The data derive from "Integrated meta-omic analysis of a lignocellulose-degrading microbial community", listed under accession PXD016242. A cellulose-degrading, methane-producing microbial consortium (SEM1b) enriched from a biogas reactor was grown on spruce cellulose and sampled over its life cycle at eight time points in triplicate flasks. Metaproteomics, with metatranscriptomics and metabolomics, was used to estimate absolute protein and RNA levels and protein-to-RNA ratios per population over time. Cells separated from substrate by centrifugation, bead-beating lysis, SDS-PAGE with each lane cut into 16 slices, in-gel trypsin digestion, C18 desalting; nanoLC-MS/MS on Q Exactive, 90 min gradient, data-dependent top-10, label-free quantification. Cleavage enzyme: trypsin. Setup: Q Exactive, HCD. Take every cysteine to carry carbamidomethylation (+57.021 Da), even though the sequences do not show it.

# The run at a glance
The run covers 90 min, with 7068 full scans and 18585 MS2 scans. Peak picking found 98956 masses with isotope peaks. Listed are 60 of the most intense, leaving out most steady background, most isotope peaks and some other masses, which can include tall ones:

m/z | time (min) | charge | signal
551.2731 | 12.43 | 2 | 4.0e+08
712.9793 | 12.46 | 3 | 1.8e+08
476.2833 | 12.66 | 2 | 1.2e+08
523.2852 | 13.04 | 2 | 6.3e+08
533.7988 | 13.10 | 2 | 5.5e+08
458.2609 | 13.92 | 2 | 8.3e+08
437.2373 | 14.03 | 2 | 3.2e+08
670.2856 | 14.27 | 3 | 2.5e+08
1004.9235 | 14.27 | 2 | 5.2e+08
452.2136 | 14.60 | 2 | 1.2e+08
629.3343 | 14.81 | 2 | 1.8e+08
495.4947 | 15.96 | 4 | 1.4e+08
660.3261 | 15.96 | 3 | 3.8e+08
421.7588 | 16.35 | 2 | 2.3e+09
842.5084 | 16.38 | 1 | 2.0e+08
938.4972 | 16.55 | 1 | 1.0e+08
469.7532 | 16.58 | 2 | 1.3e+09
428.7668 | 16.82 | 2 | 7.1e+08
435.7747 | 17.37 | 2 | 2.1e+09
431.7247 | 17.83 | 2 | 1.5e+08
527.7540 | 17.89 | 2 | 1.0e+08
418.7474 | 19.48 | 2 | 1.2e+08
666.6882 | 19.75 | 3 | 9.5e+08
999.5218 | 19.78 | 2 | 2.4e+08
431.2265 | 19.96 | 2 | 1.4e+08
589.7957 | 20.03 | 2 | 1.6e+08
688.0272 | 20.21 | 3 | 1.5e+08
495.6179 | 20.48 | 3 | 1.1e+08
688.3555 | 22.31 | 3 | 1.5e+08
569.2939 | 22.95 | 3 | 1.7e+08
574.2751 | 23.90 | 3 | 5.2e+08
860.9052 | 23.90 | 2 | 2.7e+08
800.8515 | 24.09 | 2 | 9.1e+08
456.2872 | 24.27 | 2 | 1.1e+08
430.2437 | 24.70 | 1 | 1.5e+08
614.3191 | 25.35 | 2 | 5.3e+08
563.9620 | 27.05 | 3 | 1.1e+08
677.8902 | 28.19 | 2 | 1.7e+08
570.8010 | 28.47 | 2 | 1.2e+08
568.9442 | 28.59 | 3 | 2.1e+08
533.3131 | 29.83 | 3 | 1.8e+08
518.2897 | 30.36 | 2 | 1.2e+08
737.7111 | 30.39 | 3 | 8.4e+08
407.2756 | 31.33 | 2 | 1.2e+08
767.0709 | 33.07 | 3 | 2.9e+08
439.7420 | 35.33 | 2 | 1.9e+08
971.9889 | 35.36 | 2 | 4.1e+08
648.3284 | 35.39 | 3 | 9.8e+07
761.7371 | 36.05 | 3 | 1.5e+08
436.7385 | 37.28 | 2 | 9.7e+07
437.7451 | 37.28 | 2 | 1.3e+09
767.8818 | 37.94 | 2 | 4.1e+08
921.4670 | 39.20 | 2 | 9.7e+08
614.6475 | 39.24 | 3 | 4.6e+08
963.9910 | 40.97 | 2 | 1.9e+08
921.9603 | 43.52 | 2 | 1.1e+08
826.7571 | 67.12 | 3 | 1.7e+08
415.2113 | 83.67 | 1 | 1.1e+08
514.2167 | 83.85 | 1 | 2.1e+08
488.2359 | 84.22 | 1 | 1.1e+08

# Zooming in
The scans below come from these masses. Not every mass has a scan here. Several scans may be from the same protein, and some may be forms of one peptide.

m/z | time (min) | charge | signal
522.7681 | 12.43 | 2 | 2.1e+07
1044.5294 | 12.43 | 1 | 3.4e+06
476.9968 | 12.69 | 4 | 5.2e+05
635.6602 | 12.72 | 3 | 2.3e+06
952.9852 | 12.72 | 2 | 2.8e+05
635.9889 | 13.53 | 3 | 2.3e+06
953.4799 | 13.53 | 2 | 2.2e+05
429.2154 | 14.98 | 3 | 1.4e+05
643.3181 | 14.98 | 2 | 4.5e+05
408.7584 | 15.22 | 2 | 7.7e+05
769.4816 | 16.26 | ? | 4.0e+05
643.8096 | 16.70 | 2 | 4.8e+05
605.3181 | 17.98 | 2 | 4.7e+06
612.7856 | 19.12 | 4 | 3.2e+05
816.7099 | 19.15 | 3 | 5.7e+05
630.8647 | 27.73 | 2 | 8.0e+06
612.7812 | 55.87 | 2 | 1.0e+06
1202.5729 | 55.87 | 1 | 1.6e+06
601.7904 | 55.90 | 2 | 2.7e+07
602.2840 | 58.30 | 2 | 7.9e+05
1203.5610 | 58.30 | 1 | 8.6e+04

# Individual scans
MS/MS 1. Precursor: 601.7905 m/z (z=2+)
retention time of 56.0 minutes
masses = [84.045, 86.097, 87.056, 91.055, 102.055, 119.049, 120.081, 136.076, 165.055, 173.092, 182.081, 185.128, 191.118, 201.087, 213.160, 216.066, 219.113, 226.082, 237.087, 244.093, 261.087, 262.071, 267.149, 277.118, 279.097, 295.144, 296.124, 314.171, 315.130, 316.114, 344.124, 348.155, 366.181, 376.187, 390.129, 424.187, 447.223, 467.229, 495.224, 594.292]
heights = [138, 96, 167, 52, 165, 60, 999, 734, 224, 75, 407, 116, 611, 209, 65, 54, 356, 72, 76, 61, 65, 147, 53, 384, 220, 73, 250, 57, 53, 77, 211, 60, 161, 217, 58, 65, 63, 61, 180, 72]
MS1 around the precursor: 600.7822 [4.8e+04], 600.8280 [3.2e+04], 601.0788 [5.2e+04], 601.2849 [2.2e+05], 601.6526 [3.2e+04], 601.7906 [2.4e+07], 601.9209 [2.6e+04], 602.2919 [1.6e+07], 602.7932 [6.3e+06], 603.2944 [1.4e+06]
Annotation: y1+ +Y at 182.081, y2+ +N at 296.124, b2+ +AF at 219.113, b3+ +F at 366.181, b4+ +E at 495.224, b5+ +V at 594.292, y2-NH3+ at 279.097, a2+ at 191.118, a4+ at 467.229, AE-CO internal at 173.092, LA internal at 185.128, AE internal at 201.087, VL internal at 213.160, EN-H2O internal at 226.082, EN internal at 244.093, FF-CO internal at 267.149, FE internal at 277.118, FF internal at 295.144, LAE internal at 314.171, AEN internal at 315.130, FEV internal at 376.187, FFE internal at 424.187, immonium E-H2O at 84.045, immonium L/I at 86.097, immonium N at 87.056, immonium E at 102.055, immonium F at 120.081, immonium Y at 136.076
Proposed peptide: AFFEVLAENY 0.99
Source protein: Rubrerythrin (Cthe_0860, A3DDR5, Acetivibrio thermocellus)

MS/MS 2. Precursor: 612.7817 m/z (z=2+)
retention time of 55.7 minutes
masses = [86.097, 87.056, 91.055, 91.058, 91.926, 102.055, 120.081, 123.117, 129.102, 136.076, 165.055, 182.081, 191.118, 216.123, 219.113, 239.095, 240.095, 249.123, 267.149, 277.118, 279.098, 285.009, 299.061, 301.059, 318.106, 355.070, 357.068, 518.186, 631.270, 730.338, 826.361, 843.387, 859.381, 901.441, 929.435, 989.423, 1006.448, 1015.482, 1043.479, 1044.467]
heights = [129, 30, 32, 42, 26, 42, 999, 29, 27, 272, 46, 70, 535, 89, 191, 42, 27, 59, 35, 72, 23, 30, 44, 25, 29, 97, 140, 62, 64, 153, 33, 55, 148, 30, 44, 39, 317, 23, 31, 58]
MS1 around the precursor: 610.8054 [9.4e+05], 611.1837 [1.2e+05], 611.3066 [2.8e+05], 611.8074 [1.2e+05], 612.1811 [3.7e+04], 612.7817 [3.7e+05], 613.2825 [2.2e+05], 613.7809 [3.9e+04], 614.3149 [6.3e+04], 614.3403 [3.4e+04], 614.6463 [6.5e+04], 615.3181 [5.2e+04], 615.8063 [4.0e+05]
Annotation: y1+ +Y at 182.081, y4+ +AE(+21.98)N at 518.186, y5+ +L at 631.270, y6+ +V at 730.338, y7+ +E at 859.381, y8+ +F at 1006.448, b2+ +AF at 219.113, b8+ at 929.435, b9+ +N at 1043.479, y2-NH3+ at 279.098, y8-NH3+ at 989.423, a2+ at 191.118, a8+ at 901.441, a9+ at 1015.482, FE-CO internal at 249.123, FE internal at 277.118, immonium L/I at 86.097, immonium N at 87.056, immonium E at 102.055, immonium F at 120.081, immonium Y at 136.076
Proposed peptide: AFFEVLAENY + a sodium ion in place of a proton (+21.982 Da) (site open) 0.90
Source protein: Rubrerythrin (Cthe_0860, A3DDR5, Acetivibrio thermocellus)

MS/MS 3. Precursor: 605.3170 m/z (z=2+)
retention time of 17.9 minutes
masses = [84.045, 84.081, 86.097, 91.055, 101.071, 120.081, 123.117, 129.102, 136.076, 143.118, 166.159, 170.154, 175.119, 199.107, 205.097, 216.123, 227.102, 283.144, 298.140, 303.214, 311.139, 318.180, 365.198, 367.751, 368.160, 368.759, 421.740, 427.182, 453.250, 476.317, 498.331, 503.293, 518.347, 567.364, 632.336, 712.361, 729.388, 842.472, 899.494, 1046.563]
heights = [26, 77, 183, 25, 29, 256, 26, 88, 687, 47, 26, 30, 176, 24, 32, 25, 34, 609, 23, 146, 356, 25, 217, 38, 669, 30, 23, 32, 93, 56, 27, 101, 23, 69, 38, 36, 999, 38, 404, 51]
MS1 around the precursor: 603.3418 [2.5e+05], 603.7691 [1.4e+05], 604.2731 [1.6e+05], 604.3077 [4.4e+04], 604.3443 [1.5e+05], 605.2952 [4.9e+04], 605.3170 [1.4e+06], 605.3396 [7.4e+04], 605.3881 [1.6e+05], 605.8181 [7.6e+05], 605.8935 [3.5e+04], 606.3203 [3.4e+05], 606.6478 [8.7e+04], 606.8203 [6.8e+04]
Annotation: y8+ at 729.388, y8++ at 365.198, y9+ +I at 842.472, y9++ at 421.740, y10+ +G at 899.494, b2+ +FY at 311.139, b3+ +G at 368.160, y1-H2O+ at 129.102, y8-NH3+ at 712.361, a2+ at 283.144, immonium K-NH3 at 84.081, immonium L/I at 86.097, immonium F at 120.081, immonium Y at 136.076
Proposed peptide: FYGILGPNGSGK 0.45
Source protein: ABC transporter related protein (Cthe_1752, A3DG94, Acetivibrio thermocellus), if the peptide is right

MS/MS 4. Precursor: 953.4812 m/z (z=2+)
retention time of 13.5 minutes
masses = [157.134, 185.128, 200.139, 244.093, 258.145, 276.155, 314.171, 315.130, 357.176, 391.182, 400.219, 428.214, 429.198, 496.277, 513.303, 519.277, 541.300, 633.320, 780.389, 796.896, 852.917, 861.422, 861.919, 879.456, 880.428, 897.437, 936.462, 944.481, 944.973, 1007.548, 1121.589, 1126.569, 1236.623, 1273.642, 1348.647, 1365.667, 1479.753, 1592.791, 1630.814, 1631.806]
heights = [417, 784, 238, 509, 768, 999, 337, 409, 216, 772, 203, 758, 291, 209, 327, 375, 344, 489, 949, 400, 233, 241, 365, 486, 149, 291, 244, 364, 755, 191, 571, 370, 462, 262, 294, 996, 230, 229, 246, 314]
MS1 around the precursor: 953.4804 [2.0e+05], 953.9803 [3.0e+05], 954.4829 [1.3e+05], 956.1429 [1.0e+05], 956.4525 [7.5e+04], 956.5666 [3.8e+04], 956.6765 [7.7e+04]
Annotation: y2+ +EK at 276.155, y3+ +D at 391.182, y4+ +K at 519.277, y5+ +N at 633.320, y6+ +F at 780.389, y7+ +V at 879.456, y8+ +K at 1007.548, y9+ +N at 1121.589, y10+ +N(+0.98) at 1236.623, y11+ +E at 1365.667, y13+ +NI at 1592.791, y13++ at 796.896, y14++ +E at 861.422, b2+ +LA at 185.128, b3+ +E at 314.171, b4+ +N at 428.214, b5+ +I at 541.300, b10+ at 1126.569, b11+ +F at 1273.642, b14+ +NKD at 1630.814, b15++ +E at 880.428, y2-H2O+ at 258.145, y11-NH3+ at 1348.647, a2+ at 157.134, a4+ at 400.219, a5+ at 513.303, p-H2O++ at 944.481, p-NH3++ at 944.973, EN internal at 244.093, AEN internal at 315.130, ENI internal at 357.176, y14++ 13C at 861.919, b14+ 13C at 1631.806
Proposed peptide: LAENIEN(+0.98)NKVFNKDEK 0.90 or LAENIENN(+0.98)KVFNKDEK 0.10
Source protein: Rubrerythrin (Cthe_0860, A3DDR5, Acetivibrio thermocellus)

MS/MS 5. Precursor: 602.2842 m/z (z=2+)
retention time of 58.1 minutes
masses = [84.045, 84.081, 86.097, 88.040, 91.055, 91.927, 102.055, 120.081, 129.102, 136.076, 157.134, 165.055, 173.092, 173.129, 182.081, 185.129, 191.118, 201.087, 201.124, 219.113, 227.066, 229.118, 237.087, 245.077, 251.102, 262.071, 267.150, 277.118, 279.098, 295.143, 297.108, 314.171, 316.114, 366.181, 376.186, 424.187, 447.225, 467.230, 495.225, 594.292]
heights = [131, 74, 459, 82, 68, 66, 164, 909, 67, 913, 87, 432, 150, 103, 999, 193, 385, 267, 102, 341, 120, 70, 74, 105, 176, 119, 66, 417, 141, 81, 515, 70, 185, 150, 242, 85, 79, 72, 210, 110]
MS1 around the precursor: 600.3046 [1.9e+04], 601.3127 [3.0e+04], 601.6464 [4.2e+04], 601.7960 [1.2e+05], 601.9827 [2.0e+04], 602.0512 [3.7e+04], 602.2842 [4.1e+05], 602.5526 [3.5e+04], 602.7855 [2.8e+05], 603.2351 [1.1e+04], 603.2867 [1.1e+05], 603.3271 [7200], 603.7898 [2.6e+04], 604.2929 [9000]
Relative to scan 1, the neutral mass is about 0.99 Da heavier. Recurring here: scan 1's b2+, b3+, b4+, b5+ and y1+. Moved by the same mass: scan 1's y2+ to 297.108.
Annotation: y1+ +Y at 182.081, y2+ +N(+0.98) at 297.108, b2+ +AF at 219.113, b3+ +F at 366.181, b4+ +E at 495.225, b5+ +V at 594.292, y2-H2O+ at 279.098, a2+ at 191.118, a4+ at 467.230, LA-CO internal at 157.134, AE-CO internal at 173.092, LA internal at 185.129, AE internal at 201.087, EV-CO internal at 201.124, EN(+0.98)-H2O internal at 227.066, EV internal at 229.118, EN(+0.98) internal at 245.077, FF-CO internal at 267.150, FE internal at 277.118, FF internal at 295.143, LAE internal at 314.171, AEN(+0.98) internal at 316.114, FEV internal at 376.186, FFE internal at 424.187, immonium E-H2O at 84.045, immonium L/I at 86.097, immonium E at 102.055, immonium F at 120.081, immonium Y at 136.076
Proposed peptide: AFFEVLAEN(+0.98)Y 0.99
Source protein: Rubrerythrin (Cthe_0860, A3DDR5, Acetivibrio thermocellus)

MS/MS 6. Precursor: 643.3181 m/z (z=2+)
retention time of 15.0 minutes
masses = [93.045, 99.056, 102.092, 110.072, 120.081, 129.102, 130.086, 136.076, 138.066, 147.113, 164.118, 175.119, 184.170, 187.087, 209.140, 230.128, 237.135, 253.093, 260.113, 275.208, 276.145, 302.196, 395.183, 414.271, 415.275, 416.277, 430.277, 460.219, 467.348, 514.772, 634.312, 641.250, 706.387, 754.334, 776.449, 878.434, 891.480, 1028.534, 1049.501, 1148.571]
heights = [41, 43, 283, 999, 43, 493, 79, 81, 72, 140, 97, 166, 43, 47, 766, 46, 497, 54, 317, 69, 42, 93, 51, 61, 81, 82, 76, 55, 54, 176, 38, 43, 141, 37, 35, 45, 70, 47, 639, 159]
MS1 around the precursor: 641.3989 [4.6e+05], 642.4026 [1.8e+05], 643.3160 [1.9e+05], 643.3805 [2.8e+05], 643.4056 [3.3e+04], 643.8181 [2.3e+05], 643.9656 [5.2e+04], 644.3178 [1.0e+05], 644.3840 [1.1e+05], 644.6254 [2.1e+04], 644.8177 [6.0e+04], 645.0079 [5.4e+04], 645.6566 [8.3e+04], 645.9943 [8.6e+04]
Annotation: y1+ +R at 175.119, y4+ +AAI at 430.277, y6+ +FE at 706.387, y8+ +GD at 878.434, y10+ +GN at 1049.501, y11+ +V at 1148.571, b2+ +HV at 237.135, b3-H2O+ at 276.145, a2+ at 209.140, p-H2O++ at 634.312, immonium H at 110.072, immonium F at 120.081
Proposed peptide: HVGNGDFEAAIR 0.99
Source protein: FAD-dependent pyridine nucleotide-disulfide oxidoreductase (Cthe_3004, A3DJS1, Acetivibrio thermocellus)

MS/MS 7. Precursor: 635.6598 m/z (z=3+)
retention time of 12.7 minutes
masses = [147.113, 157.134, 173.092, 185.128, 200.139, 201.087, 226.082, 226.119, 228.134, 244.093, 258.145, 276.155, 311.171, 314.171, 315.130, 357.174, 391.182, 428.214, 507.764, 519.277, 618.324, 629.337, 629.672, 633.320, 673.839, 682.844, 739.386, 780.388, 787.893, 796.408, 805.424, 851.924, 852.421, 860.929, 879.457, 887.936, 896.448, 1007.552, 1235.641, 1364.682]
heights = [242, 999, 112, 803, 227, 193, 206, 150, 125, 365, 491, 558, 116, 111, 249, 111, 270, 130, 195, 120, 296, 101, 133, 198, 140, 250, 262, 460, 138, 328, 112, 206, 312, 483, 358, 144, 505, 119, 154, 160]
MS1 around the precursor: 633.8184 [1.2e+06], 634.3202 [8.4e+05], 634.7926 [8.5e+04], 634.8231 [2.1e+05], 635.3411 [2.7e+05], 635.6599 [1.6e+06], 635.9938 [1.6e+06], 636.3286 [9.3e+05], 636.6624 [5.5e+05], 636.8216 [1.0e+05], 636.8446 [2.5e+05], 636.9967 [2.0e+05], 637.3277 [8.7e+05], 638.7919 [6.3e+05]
Relative to scan 4, the neutral mass is about 0.99 Da lighter. Shared peaks include that scan's b4+, y2+, y3+, y4+, y5+, y6+, y7+ and y8+. Moved by the same mass, divided by the ion's charge: that scan's y10+ to 1235.641, y11+ to 1364.682, y13++ to 796.408, y14++ to 860.929.
Annotation: y1+ +K at 147.113, y2+ +E at 276.155, y3+ +D at 391.182, y4+ +K at 519.277, y5+ +N at 633.320, y6+ +F at 780.388, y7+ +V at 879.457, y8+ +K at 1007.552, y10+ +NN at 1235.641, y10++ at 618.324, y11+ +E at 1364.682, y11++ at 682.844, y12++ +I at 739.386, y13++ +N at 796.408, y14++ +E at 860.929, y15++ +A at 896.448, b2+ +LA at 185.128, b3+ +E at 314.171, b4+ +N at 428.214, y2-H2O+ at 258.145, y11-H2O++ at 673.839, y13-NH3++ at 787.893, y14-H2O++ at 851.924, y14-NH3++ at 852.421, y15-NH3++ at 887.936, a2+ at 157.134, AE-CO internal at 173.092, NI-CO internal at 200.139, AE internal at 201.087, EN-H2O internal at 226.082, NI internal at 228.134, EN internal at 244.093, AEN internal at 315.130, ENI internal at 357.174
Proposed peptide: LAENIENNKVFNKDEK 0.90
Source protein: Rubrerythrin (Cthe_0860, A3DDR5, Acetivibrio thermocellus)

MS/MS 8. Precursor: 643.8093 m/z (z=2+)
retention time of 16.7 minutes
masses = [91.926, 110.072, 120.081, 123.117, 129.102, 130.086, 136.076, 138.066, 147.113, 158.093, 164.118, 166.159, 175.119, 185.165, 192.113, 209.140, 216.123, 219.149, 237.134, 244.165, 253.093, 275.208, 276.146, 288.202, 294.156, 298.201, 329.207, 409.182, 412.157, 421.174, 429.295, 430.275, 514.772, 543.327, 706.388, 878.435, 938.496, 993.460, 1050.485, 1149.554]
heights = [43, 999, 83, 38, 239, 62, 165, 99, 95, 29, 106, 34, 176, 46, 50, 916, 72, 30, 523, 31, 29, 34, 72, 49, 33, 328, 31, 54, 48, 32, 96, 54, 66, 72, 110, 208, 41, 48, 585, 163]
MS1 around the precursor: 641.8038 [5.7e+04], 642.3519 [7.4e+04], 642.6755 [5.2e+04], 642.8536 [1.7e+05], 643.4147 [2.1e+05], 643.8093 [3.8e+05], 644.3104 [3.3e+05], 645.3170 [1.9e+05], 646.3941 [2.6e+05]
Relative to scan 6, the neutral mass is about 0.98 Da heavier. Recurring here: that scan's b2+, y1+, y4+, y6+ and y8+. Moved by the same mass: that scan's y10+ to 1050.485, y11+ to 1149.554.
Annotation: y1+ +R at 175.119, y2+ +I at 288.202, y4+ +AA at 430.275, y6+ +FE at 706.388, y8+ +GD at 878.435, y9+ +N(+0.98) at 993.460, y10+ +G at 1050.485, y11+ +V at 1149.554, b2+ +HV at 237.134, b3+ +G at 294.156, b4+ +N(+0.98) at 409.182, y1-NH3+ at 158.093, b3-H2O+ at 276.146, a2+ at 209.140, immonium H at 110.072, immonium F at 120.081
Proposed peptide: HVGN(+0.98)GDFEAAIR 0.99
Source protein: FAD-dependent pyridine nucleotide-disulfide oxidoreductase (Cthe_3004, A3DJS1, Acetivibrio thermocellus)

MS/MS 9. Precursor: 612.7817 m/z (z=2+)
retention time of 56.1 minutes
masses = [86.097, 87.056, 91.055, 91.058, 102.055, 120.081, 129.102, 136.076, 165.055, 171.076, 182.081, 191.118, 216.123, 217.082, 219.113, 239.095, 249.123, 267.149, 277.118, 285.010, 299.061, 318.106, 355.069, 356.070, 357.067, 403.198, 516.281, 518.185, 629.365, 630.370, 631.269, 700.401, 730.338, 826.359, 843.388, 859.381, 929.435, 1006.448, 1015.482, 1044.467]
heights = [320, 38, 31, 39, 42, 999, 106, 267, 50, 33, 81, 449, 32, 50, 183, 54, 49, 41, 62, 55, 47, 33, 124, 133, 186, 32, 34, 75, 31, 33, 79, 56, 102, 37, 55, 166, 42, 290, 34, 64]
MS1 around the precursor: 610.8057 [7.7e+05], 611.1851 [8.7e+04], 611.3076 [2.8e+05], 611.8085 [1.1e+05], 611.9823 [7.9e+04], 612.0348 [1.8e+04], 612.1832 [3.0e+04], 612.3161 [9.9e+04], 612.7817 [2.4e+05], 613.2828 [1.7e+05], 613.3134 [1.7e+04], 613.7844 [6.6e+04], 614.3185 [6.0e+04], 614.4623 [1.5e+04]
Same precursor as scan 2 and at about the same time. Shared peaks include scan 2's b2+, b8+, y1+, y4+, y5+, y6+, y7+ and y8+.
Annotation: y1+ +Y at 182.081, y4+ +AE(+21.98)N at 518.185, y5+ +L at 631.269, y6+ +V at 730.338, y7+ +E at 859.381, y8+ +F at 1006.448, b2+ +AF at 219.113, b8+ at 929.435, a2+ at 191.118, FE-CO internal at 249.123, FE internal at 277.118, immonium L/I at 86.097, immonium N at 87.056, immonium E at 102.055, immonium F at 120.081, immonium Y at 136.076
Proposed peptide: AFFEVLAENY with a sodium ion in place of a proton (+21.982 Da) (unlocalised) 0.90
Source protein: Rubrerythrin (Cthe_0860, A3DDR5, Acetivibrio thermocellus)

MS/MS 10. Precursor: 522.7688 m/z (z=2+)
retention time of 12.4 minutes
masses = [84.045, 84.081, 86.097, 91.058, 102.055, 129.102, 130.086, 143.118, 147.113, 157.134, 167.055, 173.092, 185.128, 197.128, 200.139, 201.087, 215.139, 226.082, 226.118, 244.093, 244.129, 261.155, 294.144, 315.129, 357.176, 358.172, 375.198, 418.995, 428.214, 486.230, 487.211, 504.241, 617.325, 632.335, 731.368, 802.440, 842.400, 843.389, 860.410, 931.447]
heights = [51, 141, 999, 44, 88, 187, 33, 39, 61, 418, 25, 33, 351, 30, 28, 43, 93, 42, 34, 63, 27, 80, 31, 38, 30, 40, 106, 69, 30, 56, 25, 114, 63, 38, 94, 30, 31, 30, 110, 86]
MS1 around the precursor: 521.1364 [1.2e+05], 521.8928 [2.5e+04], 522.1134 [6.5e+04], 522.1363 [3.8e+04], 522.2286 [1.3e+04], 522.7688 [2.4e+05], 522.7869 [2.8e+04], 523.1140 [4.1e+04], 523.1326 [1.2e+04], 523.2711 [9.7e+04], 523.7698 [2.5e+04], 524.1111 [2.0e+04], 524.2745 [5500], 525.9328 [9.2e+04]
Against scan 7, the neutral mass is about 860.43 Da lighter. Recurring here: scan 7's b2+, b4+ and y1+. Shifted by that mass: scan 7's y10+ to 375.198 (y3+ here), y11+ to 504.241 (y4+ here).
Annotation: y1+ +K at 147.113, y2+ +N at 261.155, y3+ +N at 375.198, y4+ +E at 504.241, y5+ +I at 617.325, y6+ +N at 731.368, y7+ +E at 860.410, y8+ +A at 931.447, b2+ +LA at 185.128, b4+ +EN at 428.214, y1-H2O+ at 129.102, y1-NH3+ at 130.086, y2-NH3+ at 244.129, y3-NH3+ at 358.172, y4-H2O+ at 486.230, y4-NH3+ at 487.211, y7-H2O+ at 842.400, y7-NH3+ at 843.389, a2+ at 157.134, AE-CO internal at 173.092, AE internal at 201.087, EN-H2O internal at 226.082, EN internal at 244.093, AEN internal at 315.129, ENI internal at 357.176, immonium E-H2O at 84.045, immonium K-NH3 at 84.081, immonium L/I at 86.097, immonium E at 102.055
Proposed peptide: LAENIENNK 0.99
Source protein: Rubrerythrin (Cthe_0860, A3DDR5, Acetivibrio thermocellus)

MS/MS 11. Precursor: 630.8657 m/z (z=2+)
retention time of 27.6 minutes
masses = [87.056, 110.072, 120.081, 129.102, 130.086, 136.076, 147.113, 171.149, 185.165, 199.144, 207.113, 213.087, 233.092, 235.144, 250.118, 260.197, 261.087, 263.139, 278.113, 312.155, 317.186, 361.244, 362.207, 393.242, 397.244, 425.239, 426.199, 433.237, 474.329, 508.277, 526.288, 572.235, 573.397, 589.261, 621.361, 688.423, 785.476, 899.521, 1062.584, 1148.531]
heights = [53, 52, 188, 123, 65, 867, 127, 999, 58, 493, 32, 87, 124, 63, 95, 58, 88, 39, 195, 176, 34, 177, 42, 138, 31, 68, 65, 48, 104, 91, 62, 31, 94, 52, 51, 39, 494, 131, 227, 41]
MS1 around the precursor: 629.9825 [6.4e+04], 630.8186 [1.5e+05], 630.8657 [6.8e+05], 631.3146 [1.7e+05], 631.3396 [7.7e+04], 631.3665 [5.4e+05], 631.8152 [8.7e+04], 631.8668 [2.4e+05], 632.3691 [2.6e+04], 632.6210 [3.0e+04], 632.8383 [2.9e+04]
Annotation: y1+ +K at 147.113, y2+ +L at 260.197, y6+ at 688.423, y7+ +P at 785.476, y7++ at 393.242, y8+ +N at 899.521, y9+ +Y at 1062.584, b2+ +VV at 199.144, b3+ +Y at 362.207, y1-H2O+ at 129.102, y1-NH3+ at 130.086, a2+ at 171.149, VY-CO internal at 235.144, YN-CO internal at 250.118, VY internal at 263.139, YN internal at 278.113, PEVIS internal at 526.288, immonium N at 87.056, immonium Y at 136.076
Proposed peptide: VVYNPEVISLK 0.99
Source protein: Peptide methionine sulfoxide reductase MsrA (msrA, L7VQC3, Thermoclostridium stercorarium)

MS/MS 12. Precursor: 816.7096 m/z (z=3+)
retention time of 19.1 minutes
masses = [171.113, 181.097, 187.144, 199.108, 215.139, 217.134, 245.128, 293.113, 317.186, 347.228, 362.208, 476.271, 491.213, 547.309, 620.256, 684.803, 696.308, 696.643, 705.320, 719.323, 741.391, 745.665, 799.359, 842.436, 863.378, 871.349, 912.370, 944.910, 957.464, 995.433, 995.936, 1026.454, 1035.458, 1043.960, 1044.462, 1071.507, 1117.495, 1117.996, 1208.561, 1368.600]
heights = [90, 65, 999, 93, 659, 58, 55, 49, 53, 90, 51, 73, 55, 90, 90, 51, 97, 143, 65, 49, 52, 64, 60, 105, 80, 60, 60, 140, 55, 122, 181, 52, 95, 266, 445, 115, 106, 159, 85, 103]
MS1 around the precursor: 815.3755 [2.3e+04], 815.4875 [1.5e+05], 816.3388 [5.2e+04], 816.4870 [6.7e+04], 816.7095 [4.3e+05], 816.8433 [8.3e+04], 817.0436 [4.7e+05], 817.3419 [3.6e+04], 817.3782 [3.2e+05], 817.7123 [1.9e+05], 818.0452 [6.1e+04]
Annotation: y3+ +TVK at 347.228, y4+ +E at 476.271, y5+ +A at 547.309, y7+ +GH at 741.391, y8+ +T at 842.436, y9+ +N(+0.98) at 957.464, y10+ +N at 1071.507, y11+ +H at 1208.561, y12+ +C at 1368.600, y12++ at 684.803, y15++ +EEV at 863.378, y16++ +Y at 944.910, y17++ +T at 995.433, y18++ +P at 1043.960, y18+++ at 696.308, y19++ +F at 1117.495, b2+ +TL at 215.139, b3+ +F at 362.208, a2+ at 187.144, PT-CO internal at 171.113, PT-H2O internal at 181.097, PT internal at 199.108, FP-CO internal at 217.134, FP internal at 245.128, YE internal at 293.113, PTYE internal at 491.213, PTYEE internal at 620.256, PTYEEV internal at 719.323, y18+++ 13C at 696.643, y17++ 13C at 995.936, y18++ 13C at 1044.462, y19++ 13C at 1117.996
Proposed peptide: TLFPTYEEVCHNN(+0.98)TGHAETVK 0.90 or TLFPTYEEVCHN(+0.98)NTGHAETVK 0.05
Source protein: Peptide methionine sulfoxide reductase MsrA (msrA, L7VQC3, Thermoclostridium stercorarium)

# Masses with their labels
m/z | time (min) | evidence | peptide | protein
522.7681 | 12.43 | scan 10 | LAENIENNK | Rubrerythrin (A3DDR5)
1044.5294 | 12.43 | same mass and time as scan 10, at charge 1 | LAENIENNK | Rubrerythrin (A3DDR5)
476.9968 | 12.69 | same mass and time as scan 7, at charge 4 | LAENIENNKVFNKDEK | Rubrerythrin (A3DDR5)
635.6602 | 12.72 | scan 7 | LAENIENNKVFNKDEK | Rubrerythrin (A3DDR5)
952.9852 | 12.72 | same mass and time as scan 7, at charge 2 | LAENIENNKVFNKDEK | Rubrerythrin (A3DDR5)
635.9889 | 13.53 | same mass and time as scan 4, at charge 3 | LAENIEN(+0.98)NKVFNKDEK (site uncertain) | Rubrerythrin (A3DDR5)
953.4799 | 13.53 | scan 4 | LAENIEN(+0.98)NKVFNKDEK (site uncertain) | Rubrerythrin (A3DDR5)
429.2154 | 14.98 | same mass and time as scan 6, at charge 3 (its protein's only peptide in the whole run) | HVGNGDFEAAIR | FAD-dependent pyridine nucleotide-disulfide oxidoreductase (A3DJS1) (rests on one peptide)
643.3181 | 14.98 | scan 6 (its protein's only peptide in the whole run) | HVGNGDFEAAIR | FAD-dependent pyridine nucleotide-disulfide oxidoreductase (A3DJS1) (rests on one peptide)
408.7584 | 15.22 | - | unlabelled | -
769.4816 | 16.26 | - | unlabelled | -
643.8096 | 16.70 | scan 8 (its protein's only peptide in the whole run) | HVGN(+0.98)GDFEAAIR | FAD-dependent pyridine nucleotide-disulfide oxidoreductase (A3DJS1) (rests on one peptide)
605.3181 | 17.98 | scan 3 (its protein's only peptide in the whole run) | FYGILGPNGSGK (only a guess) | ABC transporter related protein (A3DG94), if the peptide is right (rests on one peptide)
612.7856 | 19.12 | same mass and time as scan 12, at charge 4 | TLFPTYEEVCHNN(+0.98)TGHAETVK (site uncertain) | msrA
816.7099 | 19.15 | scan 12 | TLFPTYEEVCHNN(+0.98)TGHAETVK (site uncertain) | msrA
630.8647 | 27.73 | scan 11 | VVYNPEVISLK | msrA
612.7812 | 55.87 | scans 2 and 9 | AFFEVLAENY with a sodium ion in place of a proton (+21.982 Da); the site is not settled | Rubrerythrin (A3DDR5)
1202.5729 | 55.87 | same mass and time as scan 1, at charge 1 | AFFEVLAENY | Rubrerythrin (A3DDR5)
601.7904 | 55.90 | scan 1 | AFFEVLAENY | Rubrerythrin (A3DDR5)
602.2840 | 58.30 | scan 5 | AFFEVLAEN(+0.98)Y | Rubrerythrin (A3DDR5)
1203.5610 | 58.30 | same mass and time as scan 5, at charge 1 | AFFEVLAEN(+0.98)Y | Rubrerythrin (A3DDR5)

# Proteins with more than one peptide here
- Scans 1, 2, 4, 5, 7, 9 and 10: 3 peptides of Rubrerythrin (Cthe_0860, A3DDR5, Acetivibrio thermocellus). These scans cover residues 144-159 and 188-197 of its 197 residues.
- Scans 11 and 12: 2 peptides of Peptide methionine sulfoxide reductase MsrA (msrA, L7VQC3, Thermoclostridium stercorarium). These scans cover residues 37-68 of its 173 residues.